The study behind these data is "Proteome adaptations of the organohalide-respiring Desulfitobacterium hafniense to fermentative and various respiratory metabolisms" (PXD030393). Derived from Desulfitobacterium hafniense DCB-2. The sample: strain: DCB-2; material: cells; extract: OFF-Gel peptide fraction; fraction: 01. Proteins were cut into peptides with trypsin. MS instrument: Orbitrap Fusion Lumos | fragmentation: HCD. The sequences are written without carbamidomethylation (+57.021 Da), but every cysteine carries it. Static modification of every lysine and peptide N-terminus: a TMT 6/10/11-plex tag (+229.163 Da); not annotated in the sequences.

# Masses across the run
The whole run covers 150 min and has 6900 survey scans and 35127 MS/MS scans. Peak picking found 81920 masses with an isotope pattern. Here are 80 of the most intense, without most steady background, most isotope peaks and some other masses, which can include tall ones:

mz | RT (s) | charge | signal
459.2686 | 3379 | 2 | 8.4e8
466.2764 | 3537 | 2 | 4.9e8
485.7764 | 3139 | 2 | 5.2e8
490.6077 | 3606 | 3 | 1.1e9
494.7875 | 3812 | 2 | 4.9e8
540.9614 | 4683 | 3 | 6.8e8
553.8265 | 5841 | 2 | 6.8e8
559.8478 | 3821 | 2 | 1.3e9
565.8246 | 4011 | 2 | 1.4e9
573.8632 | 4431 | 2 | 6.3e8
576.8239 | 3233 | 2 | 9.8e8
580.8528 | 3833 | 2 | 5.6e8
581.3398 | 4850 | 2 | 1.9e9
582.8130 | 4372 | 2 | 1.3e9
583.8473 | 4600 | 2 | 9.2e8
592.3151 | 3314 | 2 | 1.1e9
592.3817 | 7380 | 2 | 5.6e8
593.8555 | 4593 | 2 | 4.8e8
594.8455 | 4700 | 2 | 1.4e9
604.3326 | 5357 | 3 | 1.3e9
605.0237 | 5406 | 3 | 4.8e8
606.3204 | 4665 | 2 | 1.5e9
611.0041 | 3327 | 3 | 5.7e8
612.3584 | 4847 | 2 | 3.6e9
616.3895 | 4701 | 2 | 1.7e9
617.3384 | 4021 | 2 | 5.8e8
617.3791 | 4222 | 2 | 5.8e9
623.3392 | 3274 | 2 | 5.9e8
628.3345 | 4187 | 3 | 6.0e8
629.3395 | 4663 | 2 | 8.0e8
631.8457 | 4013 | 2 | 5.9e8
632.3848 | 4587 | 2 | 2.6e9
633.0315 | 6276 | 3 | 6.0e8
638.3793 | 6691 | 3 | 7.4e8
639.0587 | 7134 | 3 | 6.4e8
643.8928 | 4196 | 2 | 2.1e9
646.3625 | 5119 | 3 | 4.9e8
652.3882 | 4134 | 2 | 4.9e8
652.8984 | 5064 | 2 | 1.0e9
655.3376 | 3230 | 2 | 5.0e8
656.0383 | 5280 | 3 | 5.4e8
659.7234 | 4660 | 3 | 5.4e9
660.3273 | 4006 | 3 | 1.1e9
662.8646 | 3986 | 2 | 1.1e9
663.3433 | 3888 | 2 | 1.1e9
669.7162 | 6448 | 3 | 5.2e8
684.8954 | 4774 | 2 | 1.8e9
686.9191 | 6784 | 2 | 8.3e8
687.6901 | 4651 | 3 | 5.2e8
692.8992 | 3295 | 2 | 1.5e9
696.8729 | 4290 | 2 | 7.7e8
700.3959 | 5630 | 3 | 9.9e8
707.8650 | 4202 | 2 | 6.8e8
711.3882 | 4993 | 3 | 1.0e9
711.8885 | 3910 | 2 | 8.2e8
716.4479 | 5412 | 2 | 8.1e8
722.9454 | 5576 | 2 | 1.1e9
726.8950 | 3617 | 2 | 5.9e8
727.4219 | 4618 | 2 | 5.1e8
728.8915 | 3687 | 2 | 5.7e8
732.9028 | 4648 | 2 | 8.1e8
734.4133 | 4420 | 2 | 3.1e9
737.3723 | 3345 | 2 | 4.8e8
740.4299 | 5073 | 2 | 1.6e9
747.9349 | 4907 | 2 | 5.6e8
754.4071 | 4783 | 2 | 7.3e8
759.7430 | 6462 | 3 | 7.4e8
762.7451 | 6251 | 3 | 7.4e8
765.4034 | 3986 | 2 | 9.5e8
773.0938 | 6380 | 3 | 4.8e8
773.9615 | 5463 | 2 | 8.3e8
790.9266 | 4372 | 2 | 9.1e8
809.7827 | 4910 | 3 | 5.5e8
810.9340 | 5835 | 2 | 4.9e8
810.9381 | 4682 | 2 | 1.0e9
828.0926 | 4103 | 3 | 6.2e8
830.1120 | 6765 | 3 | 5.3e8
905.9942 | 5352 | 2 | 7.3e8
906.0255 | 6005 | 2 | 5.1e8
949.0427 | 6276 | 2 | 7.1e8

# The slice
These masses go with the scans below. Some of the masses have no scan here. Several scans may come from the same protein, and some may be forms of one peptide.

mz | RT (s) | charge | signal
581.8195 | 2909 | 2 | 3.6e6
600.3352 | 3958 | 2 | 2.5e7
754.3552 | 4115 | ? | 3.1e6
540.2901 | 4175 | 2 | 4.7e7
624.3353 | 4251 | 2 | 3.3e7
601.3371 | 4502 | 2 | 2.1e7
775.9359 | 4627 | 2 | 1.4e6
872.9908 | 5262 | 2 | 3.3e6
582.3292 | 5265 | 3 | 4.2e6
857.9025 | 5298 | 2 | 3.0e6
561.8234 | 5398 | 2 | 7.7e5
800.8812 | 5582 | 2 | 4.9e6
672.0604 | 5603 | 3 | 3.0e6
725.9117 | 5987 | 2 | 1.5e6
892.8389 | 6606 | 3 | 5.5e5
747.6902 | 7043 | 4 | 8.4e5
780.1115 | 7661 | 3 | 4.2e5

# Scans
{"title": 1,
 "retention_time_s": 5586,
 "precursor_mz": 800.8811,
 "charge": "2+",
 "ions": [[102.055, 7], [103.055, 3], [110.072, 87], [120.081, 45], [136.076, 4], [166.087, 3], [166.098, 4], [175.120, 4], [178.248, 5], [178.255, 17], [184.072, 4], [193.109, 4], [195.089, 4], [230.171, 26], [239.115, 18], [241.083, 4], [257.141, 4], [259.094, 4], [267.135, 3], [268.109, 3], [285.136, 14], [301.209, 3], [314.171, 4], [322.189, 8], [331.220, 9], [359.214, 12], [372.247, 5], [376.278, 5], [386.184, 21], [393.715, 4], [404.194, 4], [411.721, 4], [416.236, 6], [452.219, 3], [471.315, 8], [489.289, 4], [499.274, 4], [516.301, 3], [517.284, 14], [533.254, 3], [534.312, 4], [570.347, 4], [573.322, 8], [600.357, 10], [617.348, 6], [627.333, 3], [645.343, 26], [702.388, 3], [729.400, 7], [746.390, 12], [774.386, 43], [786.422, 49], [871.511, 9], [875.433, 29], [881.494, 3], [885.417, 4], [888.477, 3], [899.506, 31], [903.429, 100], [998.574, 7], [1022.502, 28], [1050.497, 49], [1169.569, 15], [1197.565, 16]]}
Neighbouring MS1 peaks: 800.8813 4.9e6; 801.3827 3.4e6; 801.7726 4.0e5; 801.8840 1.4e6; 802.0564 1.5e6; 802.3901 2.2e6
Fragment assignments:
166.09: y1+
267.14: y2+
404.19: y3+
359.21: b1+
416.24: b2+
517.28: b3+
645.34: b4+
774.39: b5+
903.43: b6+
1050.50: b7+
1197.57: b8+
386.18: y3-H2O+
533.25: y4-H2O+
499.27: b3-H2O+
627.33: b4-H2O+
885.42: b6-H2O+
331.22: a1+
489.29: a3+
617.35: a4+
746.39: a5+
875.43: a6+
1022.50: a7+
1169.57: a8+
239.12: int. HT
241.08: int. EE-H2O
257.14: int. FH-CO
259.09: int. EE
285.14: int. FH
102.06: Imm-E
110.07: Imm-H
120.08: Imm-F
230.17: intact tag
Leading candidate: EGTQEEFFHTF
Est. probability: 99%
Protein: Chromosomal replication initiator protein DnaA (dnaA, B8FXW6)

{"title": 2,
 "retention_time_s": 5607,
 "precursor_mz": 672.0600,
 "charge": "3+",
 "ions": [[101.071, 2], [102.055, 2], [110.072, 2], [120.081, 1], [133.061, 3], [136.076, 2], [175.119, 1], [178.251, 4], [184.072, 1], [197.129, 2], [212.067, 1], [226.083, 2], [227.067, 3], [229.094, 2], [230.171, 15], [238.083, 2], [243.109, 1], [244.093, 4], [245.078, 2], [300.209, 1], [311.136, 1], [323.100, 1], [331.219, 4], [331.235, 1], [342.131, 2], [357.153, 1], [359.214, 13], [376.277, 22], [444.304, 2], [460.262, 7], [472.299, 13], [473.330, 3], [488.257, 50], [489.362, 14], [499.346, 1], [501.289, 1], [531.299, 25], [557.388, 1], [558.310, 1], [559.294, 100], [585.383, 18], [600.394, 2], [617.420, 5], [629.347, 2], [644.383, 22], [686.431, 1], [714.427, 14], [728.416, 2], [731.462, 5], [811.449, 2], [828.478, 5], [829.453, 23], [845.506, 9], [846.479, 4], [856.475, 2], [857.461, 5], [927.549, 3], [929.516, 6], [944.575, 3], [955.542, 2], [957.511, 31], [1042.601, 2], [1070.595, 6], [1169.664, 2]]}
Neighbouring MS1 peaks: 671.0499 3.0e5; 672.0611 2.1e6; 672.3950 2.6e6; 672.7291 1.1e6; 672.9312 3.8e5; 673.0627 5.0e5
Fragment assignments:
376.28: y1+
489.36: y2+
617.42: y3+
731.46: y4+
845.51: y5+
944.58: y6+
828.48: y12++
359.21: b1+
472.30: b2+
585.38: b3+
714.43: b4+
829.45: b5+
957.51: b6+
1070.60: b7+
1169.66: b8+
600.39: y3-NH3+
927.55: y6-NH3+
811.45: b5-H2O+
331.22: a1+
444.30: a2+
557.39: a3+
686.43: a4+
929.52: a6+
1042.60: a7+
357.15: int. NNQ
101.07: Imm-Q
102.06: Imm-E
230.17: intact tag
Leading candidate: ELIEDQIVNNQLK
Est. probability: 99%
Protein: Transcriptional regulator, GntR family (Dhaf_4731, B8FYX4)

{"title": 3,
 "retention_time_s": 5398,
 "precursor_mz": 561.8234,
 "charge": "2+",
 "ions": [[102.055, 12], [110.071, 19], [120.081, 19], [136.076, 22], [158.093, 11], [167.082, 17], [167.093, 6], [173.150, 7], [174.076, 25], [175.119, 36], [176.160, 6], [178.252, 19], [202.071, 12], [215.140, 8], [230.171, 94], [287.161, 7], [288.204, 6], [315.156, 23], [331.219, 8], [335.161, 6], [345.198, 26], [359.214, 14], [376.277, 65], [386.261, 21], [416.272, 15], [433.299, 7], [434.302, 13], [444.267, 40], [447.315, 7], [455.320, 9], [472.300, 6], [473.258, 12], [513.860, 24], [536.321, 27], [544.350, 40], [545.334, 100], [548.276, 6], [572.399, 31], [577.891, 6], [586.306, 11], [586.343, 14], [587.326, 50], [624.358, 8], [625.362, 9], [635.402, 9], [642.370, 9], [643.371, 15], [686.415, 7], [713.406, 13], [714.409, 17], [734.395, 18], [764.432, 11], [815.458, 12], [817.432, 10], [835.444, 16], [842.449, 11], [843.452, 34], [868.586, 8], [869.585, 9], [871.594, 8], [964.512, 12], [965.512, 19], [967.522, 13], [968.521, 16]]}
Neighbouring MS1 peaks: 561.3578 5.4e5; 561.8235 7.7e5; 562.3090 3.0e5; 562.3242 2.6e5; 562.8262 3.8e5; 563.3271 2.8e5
Fragment assignments:
175.12: y1+
288.20: y2+
536.32: y4+
764.43: y6+
359.21: b1+
472.30: b2+
587.33: b3+
734.40: b4+
835.44: b5+
158.09: y1-NH3+
817.43: b5-H2O+
331.22: a1+
102.06: Imm-E
120.08: Imm-F
230.17: intact tag
Leading candidate: ELDFTLR
Est. probability: 99%
Protein: Transcriptional regulator, MerR family (Dhaf_2100, B8FRZ8)

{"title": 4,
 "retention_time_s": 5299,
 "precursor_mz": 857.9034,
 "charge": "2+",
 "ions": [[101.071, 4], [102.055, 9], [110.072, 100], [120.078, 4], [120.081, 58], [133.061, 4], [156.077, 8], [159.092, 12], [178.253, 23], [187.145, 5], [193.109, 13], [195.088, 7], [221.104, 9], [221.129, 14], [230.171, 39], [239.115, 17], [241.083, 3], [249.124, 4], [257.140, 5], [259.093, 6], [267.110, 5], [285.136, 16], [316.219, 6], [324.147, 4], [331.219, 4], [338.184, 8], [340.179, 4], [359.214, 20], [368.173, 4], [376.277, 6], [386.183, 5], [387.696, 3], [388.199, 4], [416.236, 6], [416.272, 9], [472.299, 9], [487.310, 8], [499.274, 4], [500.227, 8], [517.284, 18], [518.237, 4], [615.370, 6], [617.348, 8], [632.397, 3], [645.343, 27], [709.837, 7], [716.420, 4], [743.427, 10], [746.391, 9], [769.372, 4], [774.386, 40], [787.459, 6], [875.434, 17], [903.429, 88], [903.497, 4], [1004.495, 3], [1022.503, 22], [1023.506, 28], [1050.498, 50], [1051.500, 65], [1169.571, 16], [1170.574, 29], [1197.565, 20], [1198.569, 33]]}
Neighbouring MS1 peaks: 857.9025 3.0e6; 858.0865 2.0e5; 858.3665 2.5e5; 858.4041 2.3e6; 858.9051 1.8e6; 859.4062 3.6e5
Against scan 1, this peptide measures about 114.04 Da heavier. Shared peaks include that scan's b1+, b2+, b3+, b4+, b5+, b6+, b7+ and b8+. Moved by the same mass: scan 1's y3+ to 518.24 (y4+ here).
Fragment assignments:
133.06: y1+
518.24: y4+
359.21: b1+
416.24: b2+
517.28: b3+
645.34: b4+
774.39: b5+
903.43: b6+
1050.50: b7+
1197.57: b8+
500.23: y4-H2O+
499.27: b3-H2O+
331.22: a1+
617.35: a4+
746.39: a5+
875.43: a6+
1022.50: a7+
1169.57: a8+
221.10: int. HT-H2O
221.13: int. TF-CO
239.12: int. HT
241.08: int. EE-H2O
249.12: int. TF
257.14: int. FH-CO
259.09: int. EE
285.14: int. FH
368.17: int. FHT-H2O
386.18: int. FHT
101.07: Imm-Q
102.06: Imm-E
110.07: Imm-H
120.08: Imm-F
230.17: intact tag
1023.51: a7+ iso1
1051.50: b7+ iso1
Leading candidate: EGTQEEFFHTFN
Est. probability: 99%
Protein: Chromosomal replication initiator protein DnaA (dnaA, B8FXW6)

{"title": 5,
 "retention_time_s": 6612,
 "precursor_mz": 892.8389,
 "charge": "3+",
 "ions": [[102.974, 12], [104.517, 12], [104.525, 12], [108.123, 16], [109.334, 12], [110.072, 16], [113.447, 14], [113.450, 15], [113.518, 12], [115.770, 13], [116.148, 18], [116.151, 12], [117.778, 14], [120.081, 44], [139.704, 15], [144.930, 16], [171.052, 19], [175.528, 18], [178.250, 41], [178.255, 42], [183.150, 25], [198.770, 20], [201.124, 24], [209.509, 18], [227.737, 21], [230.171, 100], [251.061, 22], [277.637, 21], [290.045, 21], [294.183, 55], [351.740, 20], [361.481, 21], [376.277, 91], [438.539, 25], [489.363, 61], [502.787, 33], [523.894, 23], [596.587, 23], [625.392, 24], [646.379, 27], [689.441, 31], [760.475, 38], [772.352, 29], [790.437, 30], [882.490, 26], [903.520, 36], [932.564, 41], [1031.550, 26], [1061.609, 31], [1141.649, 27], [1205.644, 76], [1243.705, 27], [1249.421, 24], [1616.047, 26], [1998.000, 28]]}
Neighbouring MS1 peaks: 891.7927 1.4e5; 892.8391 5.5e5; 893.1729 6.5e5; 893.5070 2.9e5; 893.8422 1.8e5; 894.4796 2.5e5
Fragment assignments:
376.28: y1+
489.36: y2+
689.44: y4+
760.48: y5+
932.56: y7+
1061.61: y8+
646.38: b4+
790.44: b6+
903.52: b7+
1205.64: b10+
1243.71: y10-H2O+
1141.65: b10-CH4SO+
230.17: intact tag
Leading candidate: VM[Oxidation]AVGSLTSNPITVETAAEALK
Est. probability: 90%
Protein: Chromosomal replication initiator protein DnaA (dnaA, B8FXW6)

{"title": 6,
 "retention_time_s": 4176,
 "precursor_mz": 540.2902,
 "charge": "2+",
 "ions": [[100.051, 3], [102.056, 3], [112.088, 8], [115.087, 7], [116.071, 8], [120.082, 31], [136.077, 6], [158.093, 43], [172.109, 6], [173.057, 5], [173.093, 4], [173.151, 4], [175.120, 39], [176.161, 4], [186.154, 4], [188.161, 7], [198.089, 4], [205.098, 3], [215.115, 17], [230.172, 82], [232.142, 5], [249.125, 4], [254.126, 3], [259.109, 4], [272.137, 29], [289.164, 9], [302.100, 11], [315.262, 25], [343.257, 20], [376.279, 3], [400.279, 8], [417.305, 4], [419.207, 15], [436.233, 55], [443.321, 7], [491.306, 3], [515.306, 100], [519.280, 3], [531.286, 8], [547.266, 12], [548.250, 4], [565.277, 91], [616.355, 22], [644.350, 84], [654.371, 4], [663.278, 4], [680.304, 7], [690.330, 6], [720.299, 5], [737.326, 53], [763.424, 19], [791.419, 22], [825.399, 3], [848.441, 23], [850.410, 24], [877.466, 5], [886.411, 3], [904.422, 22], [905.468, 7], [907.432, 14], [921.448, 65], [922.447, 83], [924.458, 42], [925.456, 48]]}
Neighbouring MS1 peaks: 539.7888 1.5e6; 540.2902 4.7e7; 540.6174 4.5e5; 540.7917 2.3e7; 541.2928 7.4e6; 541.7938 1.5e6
Fragment assignments:
175.12: y1+
232.14: y2+
289.16: y3+
436.23: y4+
565.28: y5+
680.30: y6+
737.33: y7+
343.26: b1+
400.28: b2+
515.31: b3+
644.35: b4+
791.42: b5+
848.44: b6+
905.47: b7+
158.09: y1-NH3+
215.12: y2-NH3+
272.14: y3-NH3+
419.21: y4-NH3+
547.27: y5-H2O+
548.25: y5-NH3+
663.28: y6-NH3+
720.30: y7-NH3+
315.26: a1+
616.36: a4+
763.42: a5+
877.47: a7+
531.29: prec-H2O++
173.06: int. GD
205.10: int. FG
302.10: int. GDE
102.06: Imm-E
112.09: Imm-R-NH3
120.08: Imm-F
230.17: intact tag
Leading candidate: IGDEFGGR
Est. probability: 99%
Protein: Chromosomal replication initiator protein DnaA (dnaA, B8FXW6)

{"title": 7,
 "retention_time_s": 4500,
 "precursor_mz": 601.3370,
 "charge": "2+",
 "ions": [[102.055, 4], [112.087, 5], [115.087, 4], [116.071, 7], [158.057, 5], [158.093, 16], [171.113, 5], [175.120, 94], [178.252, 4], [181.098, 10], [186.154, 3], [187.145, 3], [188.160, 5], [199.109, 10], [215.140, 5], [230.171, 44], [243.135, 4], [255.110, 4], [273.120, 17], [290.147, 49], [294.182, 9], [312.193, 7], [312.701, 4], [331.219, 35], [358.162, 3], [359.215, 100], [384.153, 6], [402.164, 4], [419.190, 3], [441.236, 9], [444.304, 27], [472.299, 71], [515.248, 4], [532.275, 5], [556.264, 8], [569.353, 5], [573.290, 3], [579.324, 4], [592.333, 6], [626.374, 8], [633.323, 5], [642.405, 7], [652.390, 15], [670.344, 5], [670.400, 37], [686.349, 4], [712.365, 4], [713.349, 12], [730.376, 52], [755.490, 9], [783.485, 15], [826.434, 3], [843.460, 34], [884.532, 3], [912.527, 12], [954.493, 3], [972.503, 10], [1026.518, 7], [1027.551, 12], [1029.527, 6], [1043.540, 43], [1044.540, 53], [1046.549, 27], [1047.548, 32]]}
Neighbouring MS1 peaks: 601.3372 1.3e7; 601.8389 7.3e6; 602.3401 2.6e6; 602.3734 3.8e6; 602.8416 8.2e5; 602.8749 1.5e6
Fragment assignments:
175.12: y1+
290.15: y2+
419.19: y3+
532.28: y4+
633.32: y5+
730.38: y6+
843.46: y7+
359.22: b1+
472.30: b2+
569.35: b3+
670.40: b4+
783.49: b5+
912.53: b6+
1027.55: b7+
158.09: y1-NH3+
273.12: y2-NH3+
402.16: y3-NH3+
515.25: y4-NH3+
712.37: y6-H2O+
713.35: y6-NH3+
826.43: y7-NH3+
652.39: b4-H2O+
331.22: a1+
444.30: a2+
642.41: a4+
755.49: a5+
884.53: a6+
592.33: prec-H2O++
171.11: int. PT-CO
181.10: int. PT-H2O
187.15: int. TL-CO
199.11: int. PT
215.14: int. TL
243.14: int. LE
294.18: int. IPT-H2O
312.19: int. IPT
358.16: int. LED
441.24: int. PTLE
556.26: int. PTLED
102.06: Imm-E
112.09: Imm-R-NH3
230.17: intact tag
Leading candidate: EIPTLEDR
Est. probability: 99%
Protein: Chromosomal replication initiator protein DnaA (dnaA, B8FXW6)

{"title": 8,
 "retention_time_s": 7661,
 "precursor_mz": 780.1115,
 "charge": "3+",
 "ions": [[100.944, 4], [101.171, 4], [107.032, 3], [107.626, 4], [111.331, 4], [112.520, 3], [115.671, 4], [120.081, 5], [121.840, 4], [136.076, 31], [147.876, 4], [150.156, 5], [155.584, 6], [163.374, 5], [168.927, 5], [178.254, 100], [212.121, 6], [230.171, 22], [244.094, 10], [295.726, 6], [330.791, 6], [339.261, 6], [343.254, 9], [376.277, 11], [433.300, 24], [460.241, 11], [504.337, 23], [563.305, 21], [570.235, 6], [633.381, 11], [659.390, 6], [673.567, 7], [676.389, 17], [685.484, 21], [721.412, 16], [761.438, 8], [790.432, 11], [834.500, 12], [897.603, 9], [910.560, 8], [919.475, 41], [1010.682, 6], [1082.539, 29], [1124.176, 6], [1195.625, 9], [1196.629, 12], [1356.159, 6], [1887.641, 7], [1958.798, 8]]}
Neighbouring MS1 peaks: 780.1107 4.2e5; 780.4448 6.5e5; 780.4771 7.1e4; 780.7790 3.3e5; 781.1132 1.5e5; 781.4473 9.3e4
Fragment assignments:
376.28: y1+
433.30: y2+
504.34: y3+
633.38: y4+
761.44: y5+
563.31: b3+
676.39: b4+
790.43: b5+
919.48: b6+
1082.54: b7+
1195.63: b8+
120.08: Imm-F
136.08: Imm-Y
230.17: intact tag
1196.63: b8+ iso1
Leading candidate: DAFINEYLVGLLQEAGK
Est. probability: 99%
Protein: Transcriptional regulator, GntR family (Dhaf_4731, B8FYX4)

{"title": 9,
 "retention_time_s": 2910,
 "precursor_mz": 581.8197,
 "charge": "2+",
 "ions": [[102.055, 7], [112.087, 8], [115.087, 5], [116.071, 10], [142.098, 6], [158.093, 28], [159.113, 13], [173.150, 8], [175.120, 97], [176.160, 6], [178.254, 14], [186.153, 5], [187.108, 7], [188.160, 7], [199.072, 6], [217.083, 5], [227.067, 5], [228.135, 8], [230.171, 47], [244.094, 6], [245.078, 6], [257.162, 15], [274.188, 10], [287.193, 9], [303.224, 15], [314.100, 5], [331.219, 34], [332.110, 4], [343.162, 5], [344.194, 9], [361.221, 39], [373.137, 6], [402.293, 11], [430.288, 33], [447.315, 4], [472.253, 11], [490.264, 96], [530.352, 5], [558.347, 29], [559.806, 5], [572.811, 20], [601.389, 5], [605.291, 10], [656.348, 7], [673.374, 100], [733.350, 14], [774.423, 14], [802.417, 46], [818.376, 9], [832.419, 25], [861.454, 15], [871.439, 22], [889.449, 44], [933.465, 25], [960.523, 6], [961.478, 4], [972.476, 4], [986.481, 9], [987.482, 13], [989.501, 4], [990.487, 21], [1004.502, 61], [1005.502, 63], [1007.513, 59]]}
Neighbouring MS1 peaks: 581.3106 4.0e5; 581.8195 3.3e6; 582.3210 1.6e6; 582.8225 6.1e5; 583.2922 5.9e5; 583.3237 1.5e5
Fragment assignments:
175.12: y1+
274.19: y2+
361.22: y3+
490.26: y4+
605.29: y5+
733.35: y6+
832.42: y7+
331.22: b1+
430.29: b2+
558.35: b3+
673.37: b4+
802.42: b5+
889.45: b6+
158.09: y1-NH3+
257.16: y2-NH3+
344.19: y3-NH3+
472.25: y4-H2O+
656.35: b4-NH3+
871.44: b6-H2O+
303.22: a1+
402.29: a2+
530.35: a3+
774.42: a5+
861.45: a6+
572.81: prec-H2O++
159.11: int. SV-CO
187.11: int. SV
199.07: int. ES-H2O
217.08: int. ES
227.07: int. DE-H2O
228.14: int. VQ
244.09: int. QD
245.08: int. DE
314.10: int. DES-H2O
332.11: int. DES
343.16: int. VQD
373.14: int. QDE
102.06: Imm-E
112.09: Imm-R-NH3
230.17: intact tag
Leading candidate: TVQDESVR
Est. probability: 99%
Protein: Transcriptional regulator, PucR family (Dhaf_2197, B8FSM0)

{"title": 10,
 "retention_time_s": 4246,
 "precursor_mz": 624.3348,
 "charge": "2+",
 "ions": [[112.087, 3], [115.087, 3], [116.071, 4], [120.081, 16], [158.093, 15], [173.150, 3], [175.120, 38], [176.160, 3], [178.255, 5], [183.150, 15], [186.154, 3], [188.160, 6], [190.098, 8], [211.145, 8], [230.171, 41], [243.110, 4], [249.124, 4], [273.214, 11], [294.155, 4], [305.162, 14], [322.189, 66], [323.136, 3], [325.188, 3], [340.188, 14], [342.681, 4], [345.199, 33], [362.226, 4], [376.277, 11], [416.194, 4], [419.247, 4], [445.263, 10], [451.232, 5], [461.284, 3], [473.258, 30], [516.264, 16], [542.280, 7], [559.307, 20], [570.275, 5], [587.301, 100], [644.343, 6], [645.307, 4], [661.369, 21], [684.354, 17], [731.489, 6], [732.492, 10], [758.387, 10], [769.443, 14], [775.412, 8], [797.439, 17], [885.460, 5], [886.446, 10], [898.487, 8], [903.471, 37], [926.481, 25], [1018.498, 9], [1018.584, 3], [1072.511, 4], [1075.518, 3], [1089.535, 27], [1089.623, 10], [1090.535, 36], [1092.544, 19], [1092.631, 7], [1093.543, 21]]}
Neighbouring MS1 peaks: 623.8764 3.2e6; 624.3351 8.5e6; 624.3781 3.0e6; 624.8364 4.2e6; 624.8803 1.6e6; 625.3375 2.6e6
Fragment assignments:
175.12: y1+
322.19: y2+
451.23: y3+
661.37: y5+
775.41: y6+
903.47: y7+
345.20: b1+
473.26: b2+
587.30: b3+
684.35: b4+
797.44: b5+
926.48: b6+
158.09: y1-NH3+
305.16: y2-NH3+
644.34: y5-NH3+
758.39: y6-NH3+
885.46: y7-H2O+
886.45: y7-NH3+
570.28: b3-NH3+
445.26: a2+
559.31: a3+
769.44: a5+
898.49: a6+
183.15: int. PI-CO
211.15: int. PI
243.11: int. QN
325.19: int. NPI
340.19: int. PIE
112.09: Imm-R-NH3
120.08: Imm-F
230.17: intact tag
Leading candidate: DQNPIEFR
Est. probability: 99%
Protein: Chromosomal replication initiator protein DnaA (dnaA, B8FXW6)

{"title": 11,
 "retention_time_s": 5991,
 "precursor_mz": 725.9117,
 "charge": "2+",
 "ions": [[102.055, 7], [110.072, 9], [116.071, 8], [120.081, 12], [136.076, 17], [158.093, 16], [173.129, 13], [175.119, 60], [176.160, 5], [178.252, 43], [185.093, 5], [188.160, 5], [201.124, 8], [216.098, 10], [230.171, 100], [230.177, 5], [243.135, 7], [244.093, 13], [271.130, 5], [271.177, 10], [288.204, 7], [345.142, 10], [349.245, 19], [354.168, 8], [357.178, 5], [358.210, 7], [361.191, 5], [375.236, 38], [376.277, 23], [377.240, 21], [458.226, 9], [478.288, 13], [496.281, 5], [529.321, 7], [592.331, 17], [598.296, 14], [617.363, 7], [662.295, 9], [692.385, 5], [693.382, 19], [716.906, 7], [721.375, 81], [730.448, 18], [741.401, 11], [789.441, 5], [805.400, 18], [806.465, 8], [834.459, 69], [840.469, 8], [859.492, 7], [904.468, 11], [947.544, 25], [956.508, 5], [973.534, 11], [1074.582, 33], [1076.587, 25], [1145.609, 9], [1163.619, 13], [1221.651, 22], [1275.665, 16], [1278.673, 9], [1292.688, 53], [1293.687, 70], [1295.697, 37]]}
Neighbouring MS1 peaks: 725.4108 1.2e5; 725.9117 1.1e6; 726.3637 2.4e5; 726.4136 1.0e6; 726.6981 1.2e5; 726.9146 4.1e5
Fragment assignments:
175.12: y1+
288.20: y2+
375.24: y3+
617.36: y5+
730.45: y6+
859.49: y7+
973.53: y8+
1074.58: y9+
377.24: b1+
478.29: b2+
592.33: b3+
721.38: b4+
834.46: b5+
947.54: b6+
1076.59: b7+
1163.62: b8+
158.09: y1-NH3+
271.18: y2-NH3+
358.21: y3-NH3+
956.51: y8-NH3+
1145.61: b8-H2O+
349.25: a1+
693.38: a4+
806.47: a5+
716.91: prec-H2O++
173.13: int. SI-CO
201.12: int. SI
216.10: int. TN
243.14: int. EL
244.09: int. NE
345.14: int. TNE
357.18: int. NEL
458.23: int. TNEL
102.06: Imm-E
120.08: Imm-F
230.17: intact tag
Leading candidate: FTNELIESIR
Est. probability: 99%
Protein: Chromosomal replication initiator protein DnaA (dnaA, B8FXW6)

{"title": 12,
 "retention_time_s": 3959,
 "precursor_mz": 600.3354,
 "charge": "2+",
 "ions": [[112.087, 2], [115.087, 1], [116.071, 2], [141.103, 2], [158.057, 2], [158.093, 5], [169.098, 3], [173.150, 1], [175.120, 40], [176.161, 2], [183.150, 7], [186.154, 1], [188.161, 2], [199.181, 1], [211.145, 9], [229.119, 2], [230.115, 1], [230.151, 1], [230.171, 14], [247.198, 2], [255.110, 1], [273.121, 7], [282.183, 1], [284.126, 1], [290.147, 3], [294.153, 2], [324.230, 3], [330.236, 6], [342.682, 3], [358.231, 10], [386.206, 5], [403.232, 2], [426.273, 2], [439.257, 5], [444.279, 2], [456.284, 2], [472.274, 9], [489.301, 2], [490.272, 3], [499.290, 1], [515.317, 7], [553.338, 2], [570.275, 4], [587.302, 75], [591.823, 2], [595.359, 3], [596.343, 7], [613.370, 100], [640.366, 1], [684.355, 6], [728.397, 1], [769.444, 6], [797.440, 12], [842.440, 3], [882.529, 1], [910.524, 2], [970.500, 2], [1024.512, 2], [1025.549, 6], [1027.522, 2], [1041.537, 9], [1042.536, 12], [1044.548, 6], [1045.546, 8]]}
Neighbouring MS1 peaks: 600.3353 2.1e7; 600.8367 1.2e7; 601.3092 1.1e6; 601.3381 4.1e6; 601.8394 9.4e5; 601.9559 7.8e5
Fragment assignments:
175.12: y1+
290.15: y2+
403.23: y3+
613.37: y5+
728.40: y6+
842.44: y7+
358.23: b1+
472.27: b2+
587.30: b3+
684.36: b4+
797.44: b5+
910.52: b6+
1025.55: b7+
158.09: y1-NH3+
273.12: y2-NH3+
386.21: y3-NH3+
499.29: y4-NH3+
595.36: y5-H2O+
596.34: y5-NH3+
570.28: b3-NH3+
330.24: a1+
444.28: a2+
769.44: a5+
882.53: a6+
591.82: prec-NH3++
183.15: int. PL-CO
211.15: int. PL
229.12: int. LD
324.23: int. PLL
439.26: int. DPLL
112.09: Imm-R-NH3
230.17: intact tag
Leading candidate: QNDPLLDR
Est. probability: 99%
Protein: Chromosomal replication initiator protein DnaA (dnaA, B8FXW6)

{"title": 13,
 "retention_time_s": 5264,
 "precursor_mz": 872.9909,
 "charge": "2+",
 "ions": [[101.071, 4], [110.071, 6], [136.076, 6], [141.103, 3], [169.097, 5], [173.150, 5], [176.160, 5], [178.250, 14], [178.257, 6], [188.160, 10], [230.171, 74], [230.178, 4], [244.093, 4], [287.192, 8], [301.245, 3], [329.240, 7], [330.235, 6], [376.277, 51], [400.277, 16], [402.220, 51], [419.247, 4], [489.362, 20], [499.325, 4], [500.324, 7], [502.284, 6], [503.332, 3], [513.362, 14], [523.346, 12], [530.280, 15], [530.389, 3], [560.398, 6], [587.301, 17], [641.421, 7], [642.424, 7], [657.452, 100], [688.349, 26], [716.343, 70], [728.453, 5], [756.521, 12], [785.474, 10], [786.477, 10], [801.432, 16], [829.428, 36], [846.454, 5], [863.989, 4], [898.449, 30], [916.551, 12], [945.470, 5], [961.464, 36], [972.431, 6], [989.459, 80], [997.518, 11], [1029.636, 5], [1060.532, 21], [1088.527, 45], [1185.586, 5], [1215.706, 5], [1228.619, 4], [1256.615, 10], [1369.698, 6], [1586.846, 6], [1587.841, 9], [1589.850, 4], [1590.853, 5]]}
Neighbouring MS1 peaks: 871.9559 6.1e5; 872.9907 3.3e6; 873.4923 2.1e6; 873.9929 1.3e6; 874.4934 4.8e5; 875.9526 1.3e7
Fragment assignments:
376.28: y1+
489.36: y2+
560.40: y3+
657.45: y4+
756.52: y5+
916.55: y6+
1029.64: y7+
1215.71: y9+
287.19: b1+
402.22: b2+
530.28: b3+
587.30: b4+
716.34: b5+
829.43: b6+
989.46: b7+
1088.53: b8+
1185.59: b9+
1256.62: b10+
1369.70: b11+
972.43: b7-NH3+
502.28: a3+
688.35: a5+
801.43: a6+
961.46: a7+
1060.53: a8+
1228.62: a10+
863.99: prec-H2O++
141.10: int. PA-CO
169.10: int. PA
244.09: int. DQ
101.07: Imm-Q
230.17: intact tag
Leading candidate: GDQGEICVPALK
Est. probability: 99%
Protein: Ribosome maturation factor RimM (rimM, B8FRL4)

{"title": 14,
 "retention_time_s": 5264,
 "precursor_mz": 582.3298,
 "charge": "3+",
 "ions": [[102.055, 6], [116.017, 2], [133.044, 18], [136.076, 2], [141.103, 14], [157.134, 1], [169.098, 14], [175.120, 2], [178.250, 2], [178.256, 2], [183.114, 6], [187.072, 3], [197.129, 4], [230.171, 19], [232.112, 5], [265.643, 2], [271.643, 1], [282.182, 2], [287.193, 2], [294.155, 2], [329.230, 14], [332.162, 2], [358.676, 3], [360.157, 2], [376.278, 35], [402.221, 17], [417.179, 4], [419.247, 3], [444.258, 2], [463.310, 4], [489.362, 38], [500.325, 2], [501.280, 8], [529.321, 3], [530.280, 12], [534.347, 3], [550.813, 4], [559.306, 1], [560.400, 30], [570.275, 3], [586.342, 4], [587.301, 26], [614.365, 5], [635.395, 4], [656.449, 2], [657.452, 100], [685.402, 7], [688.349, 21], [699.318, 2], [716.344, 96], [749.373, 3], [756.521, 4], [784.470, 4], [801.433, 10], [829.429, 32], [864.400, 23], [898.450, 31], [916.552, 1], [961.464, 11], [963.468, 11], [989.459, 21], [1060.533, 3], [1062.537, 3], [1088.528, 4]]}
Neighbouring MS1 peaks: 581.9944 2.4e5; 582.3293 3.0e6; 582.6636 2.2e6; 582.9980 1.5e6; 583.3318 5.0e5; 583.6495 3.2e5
Same neutral mass as scan 13, in a different charge state and at about the same time. The peaks in common include that scan's b7+, b8+, y1+, y2+, y3+, y4+, y5+ and y6+.
Fragment assignments:
376.28: y1+
489.36: y2+
560.40: y3+
657.45: y4+
329.23: y4++
756.52: y5+
916.55: y6+
287.19: b1+
402.22: b2+
530.28: b3+
587.30: b4+
716.34: b5+
829.43: b6+
989.46: b7+
1088.53: b8+
570.28: b4-NH3+
699.32: b5-NH3+
559.31: a4+
688.35: a5+
801.43: a6+
961.46: a7+
1060.53: a8+
141.10: int. PA-CO
169.10: int. PA
187.07: int. GE
197.13: int. VP
282.18: int. PAL
102.06: Imm-E
133.04: Imm-C(cam)
230.17: intact tag
Leading candidate: GDQGEICVPALK
Est. probability: 99%
Protein: Ribosome maturation factor RimM (rimM, B8FRL4)

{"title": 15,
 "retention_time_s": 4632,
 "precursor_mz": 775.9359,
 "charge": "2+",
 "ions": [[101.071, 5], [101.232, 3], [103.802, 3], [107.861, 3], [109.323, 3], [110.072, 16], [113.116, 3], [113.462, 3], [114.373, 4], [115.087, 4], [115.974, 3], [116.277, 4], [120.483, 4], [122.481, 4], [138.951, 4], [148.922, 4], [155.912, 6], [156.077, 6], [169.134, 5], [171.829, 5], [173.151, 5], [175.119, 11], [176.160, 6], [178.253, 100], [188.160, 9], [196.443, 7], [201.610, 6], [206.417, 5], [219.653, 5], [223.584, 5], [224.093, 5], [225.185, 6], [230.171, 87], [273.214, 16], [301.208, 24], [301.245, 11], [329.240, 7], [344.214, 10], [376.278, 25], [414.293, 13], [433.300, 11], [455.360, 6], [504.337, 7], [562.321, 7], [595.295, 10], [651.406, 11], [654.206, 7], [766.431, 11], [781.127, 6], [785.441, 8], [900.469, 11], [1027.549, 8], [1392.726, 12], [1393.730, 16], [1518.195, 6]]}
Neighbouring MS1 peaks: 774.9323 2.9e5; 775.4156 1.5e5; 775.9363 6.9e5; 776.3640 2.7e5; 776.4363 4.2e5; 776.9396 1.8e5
Fragment assignments:
376.28: y1+
433.30: y2+
504.34: y3+
651.41: y4+
766.43: y5+
301.21: b1+
414.29: b2+
785.44: b6+
900.47: b7+
273.21: a1+
101.07: Imm-Q
230.17: intact tag
Leading candidate: ALGAQDDFAGK
Est. probability: 99%
Protein: Transcriptional regulator, PucR family (Dhaf_2197, B8FSM0)

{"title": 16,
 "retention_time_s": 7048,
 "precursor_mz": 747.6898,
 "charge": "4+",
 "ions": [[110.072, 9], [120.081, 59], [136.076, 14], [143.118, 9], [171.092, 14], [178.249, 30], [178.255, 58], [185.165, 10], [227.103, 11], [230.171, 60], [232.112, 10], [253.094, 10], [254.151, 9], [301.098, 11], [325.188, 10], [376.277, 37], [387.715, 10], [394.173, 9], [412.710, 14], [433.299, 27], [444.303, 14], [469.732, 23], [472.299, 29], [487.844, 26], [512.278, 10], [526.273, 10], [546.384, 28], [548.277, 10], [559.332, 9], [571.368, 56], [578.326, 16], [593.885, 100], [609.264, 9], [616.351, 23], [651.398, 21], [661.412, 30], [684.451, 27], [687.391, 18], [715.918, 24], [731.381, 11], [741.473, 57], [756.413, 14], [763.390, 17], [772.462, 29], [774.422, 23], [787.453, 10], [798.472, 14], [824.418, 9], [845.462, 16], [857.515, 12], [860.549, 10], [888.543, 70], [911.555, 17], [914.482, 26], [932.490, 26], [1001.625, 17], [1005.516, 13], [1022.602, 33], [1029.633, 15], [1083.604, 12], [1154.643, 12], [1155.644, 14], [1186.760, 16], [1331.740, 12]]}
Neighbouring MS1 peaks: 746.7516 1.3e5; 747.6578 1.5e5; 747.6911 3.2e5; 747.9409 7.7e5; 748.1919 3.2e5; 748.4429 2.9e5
Fragment assignments:
376.28: y1+
487.84: y4++
1186.76: y6+
593.89: y6++
651.40: y7++
715.92: y8++
772.46: y9++
857.52: y11++
472.30: b2+
571.37: b3+
684.45: b4+
741.47: b5+
888.54: b6+
1001.63: b7+
1331.74: b11+
444.30: a2+
860.55: a6+
120.08: Imm-F
230.17: intact tag
Leading candidate: ELVIGFLGSEGIIEDPDQIKK
Est. probability: 99%
Protein: Sulfur carrier protein FdhD (fdhD, B8FZL9)

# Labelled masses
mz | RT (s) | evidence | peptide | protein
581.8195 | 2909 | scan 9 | TVQDESVR | Transcriptional regulator, PucR family (B8FSM0)
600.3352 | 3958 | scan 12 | QNDPLLDR | dnaA
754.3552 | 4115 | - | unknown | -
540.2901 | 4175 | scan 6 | IGDEFGGR | dnaA
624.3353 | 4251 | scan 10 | DQNPIEFR | dnaA
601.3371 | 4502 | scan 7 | EIPTLEDR | dnaA
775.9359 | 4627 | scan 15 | ALGAQDDFAGK | Transcriptional regulator, PucR family (B8FSM0)
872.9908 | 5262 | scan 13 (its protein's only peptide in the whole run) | GDQGEICVPALK | rimM (rests on one peptide)
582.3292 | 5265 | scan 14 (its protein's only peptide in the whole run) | GDQGEICVPALK | rimM (rests on one peptide)
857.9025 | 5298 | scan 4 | EGTQEEFFHTFN | dnaA
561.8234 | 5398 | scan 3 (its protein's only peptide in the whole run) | ELDFTLR | Transcriptional regulator, MerR family (B8FRZ8) (rests on one peptide)
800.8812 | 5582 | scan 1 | EGTQEEFFHTF | dnaA
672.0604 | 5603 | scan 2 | ELIEDQIVNNQLK | Transcriptional regulator, GntR family (B8FYX4)
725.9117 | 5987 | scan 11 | FTNELIESIR | dnaA
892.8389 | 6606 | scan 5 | VM[Oxidation]AVGSLTSNPITVETAAEALK | dnaA
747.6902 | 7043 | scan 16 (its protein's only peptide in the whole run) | ELVIGFLGSEGIIEDPDQIKK | fdhD (rests on one peptide)
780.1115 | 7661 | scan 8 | DAFINEYLVGLLQEAGK | Transcriptional regulator, GntR family (B8FYX4)

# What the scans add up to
- Scans 1, 4, 5, 6, 7, 10, 11 and 12: 8 peptides of Chromosomal replication initiator protein DnaA (dnaA, B8FXW6). These scans cover residues 186-203, 224-235, 254-261, 323-344, 406-413 and 430-437 of its 449 residues.
- Scans 2 and 8: 2 peptides of Transcriptional regulator, GntR family (Dhaf_4731, B8FYX4). These scans cover residues 17-29 and 88-104 of its 122 residues.
- Scans 9 and 15: 2 peptides of Transcriptional regulator, PucR family (Dhaf_2197, B8FSM0). These scans cover residues 385-392 and 462-472 of its 540 residues.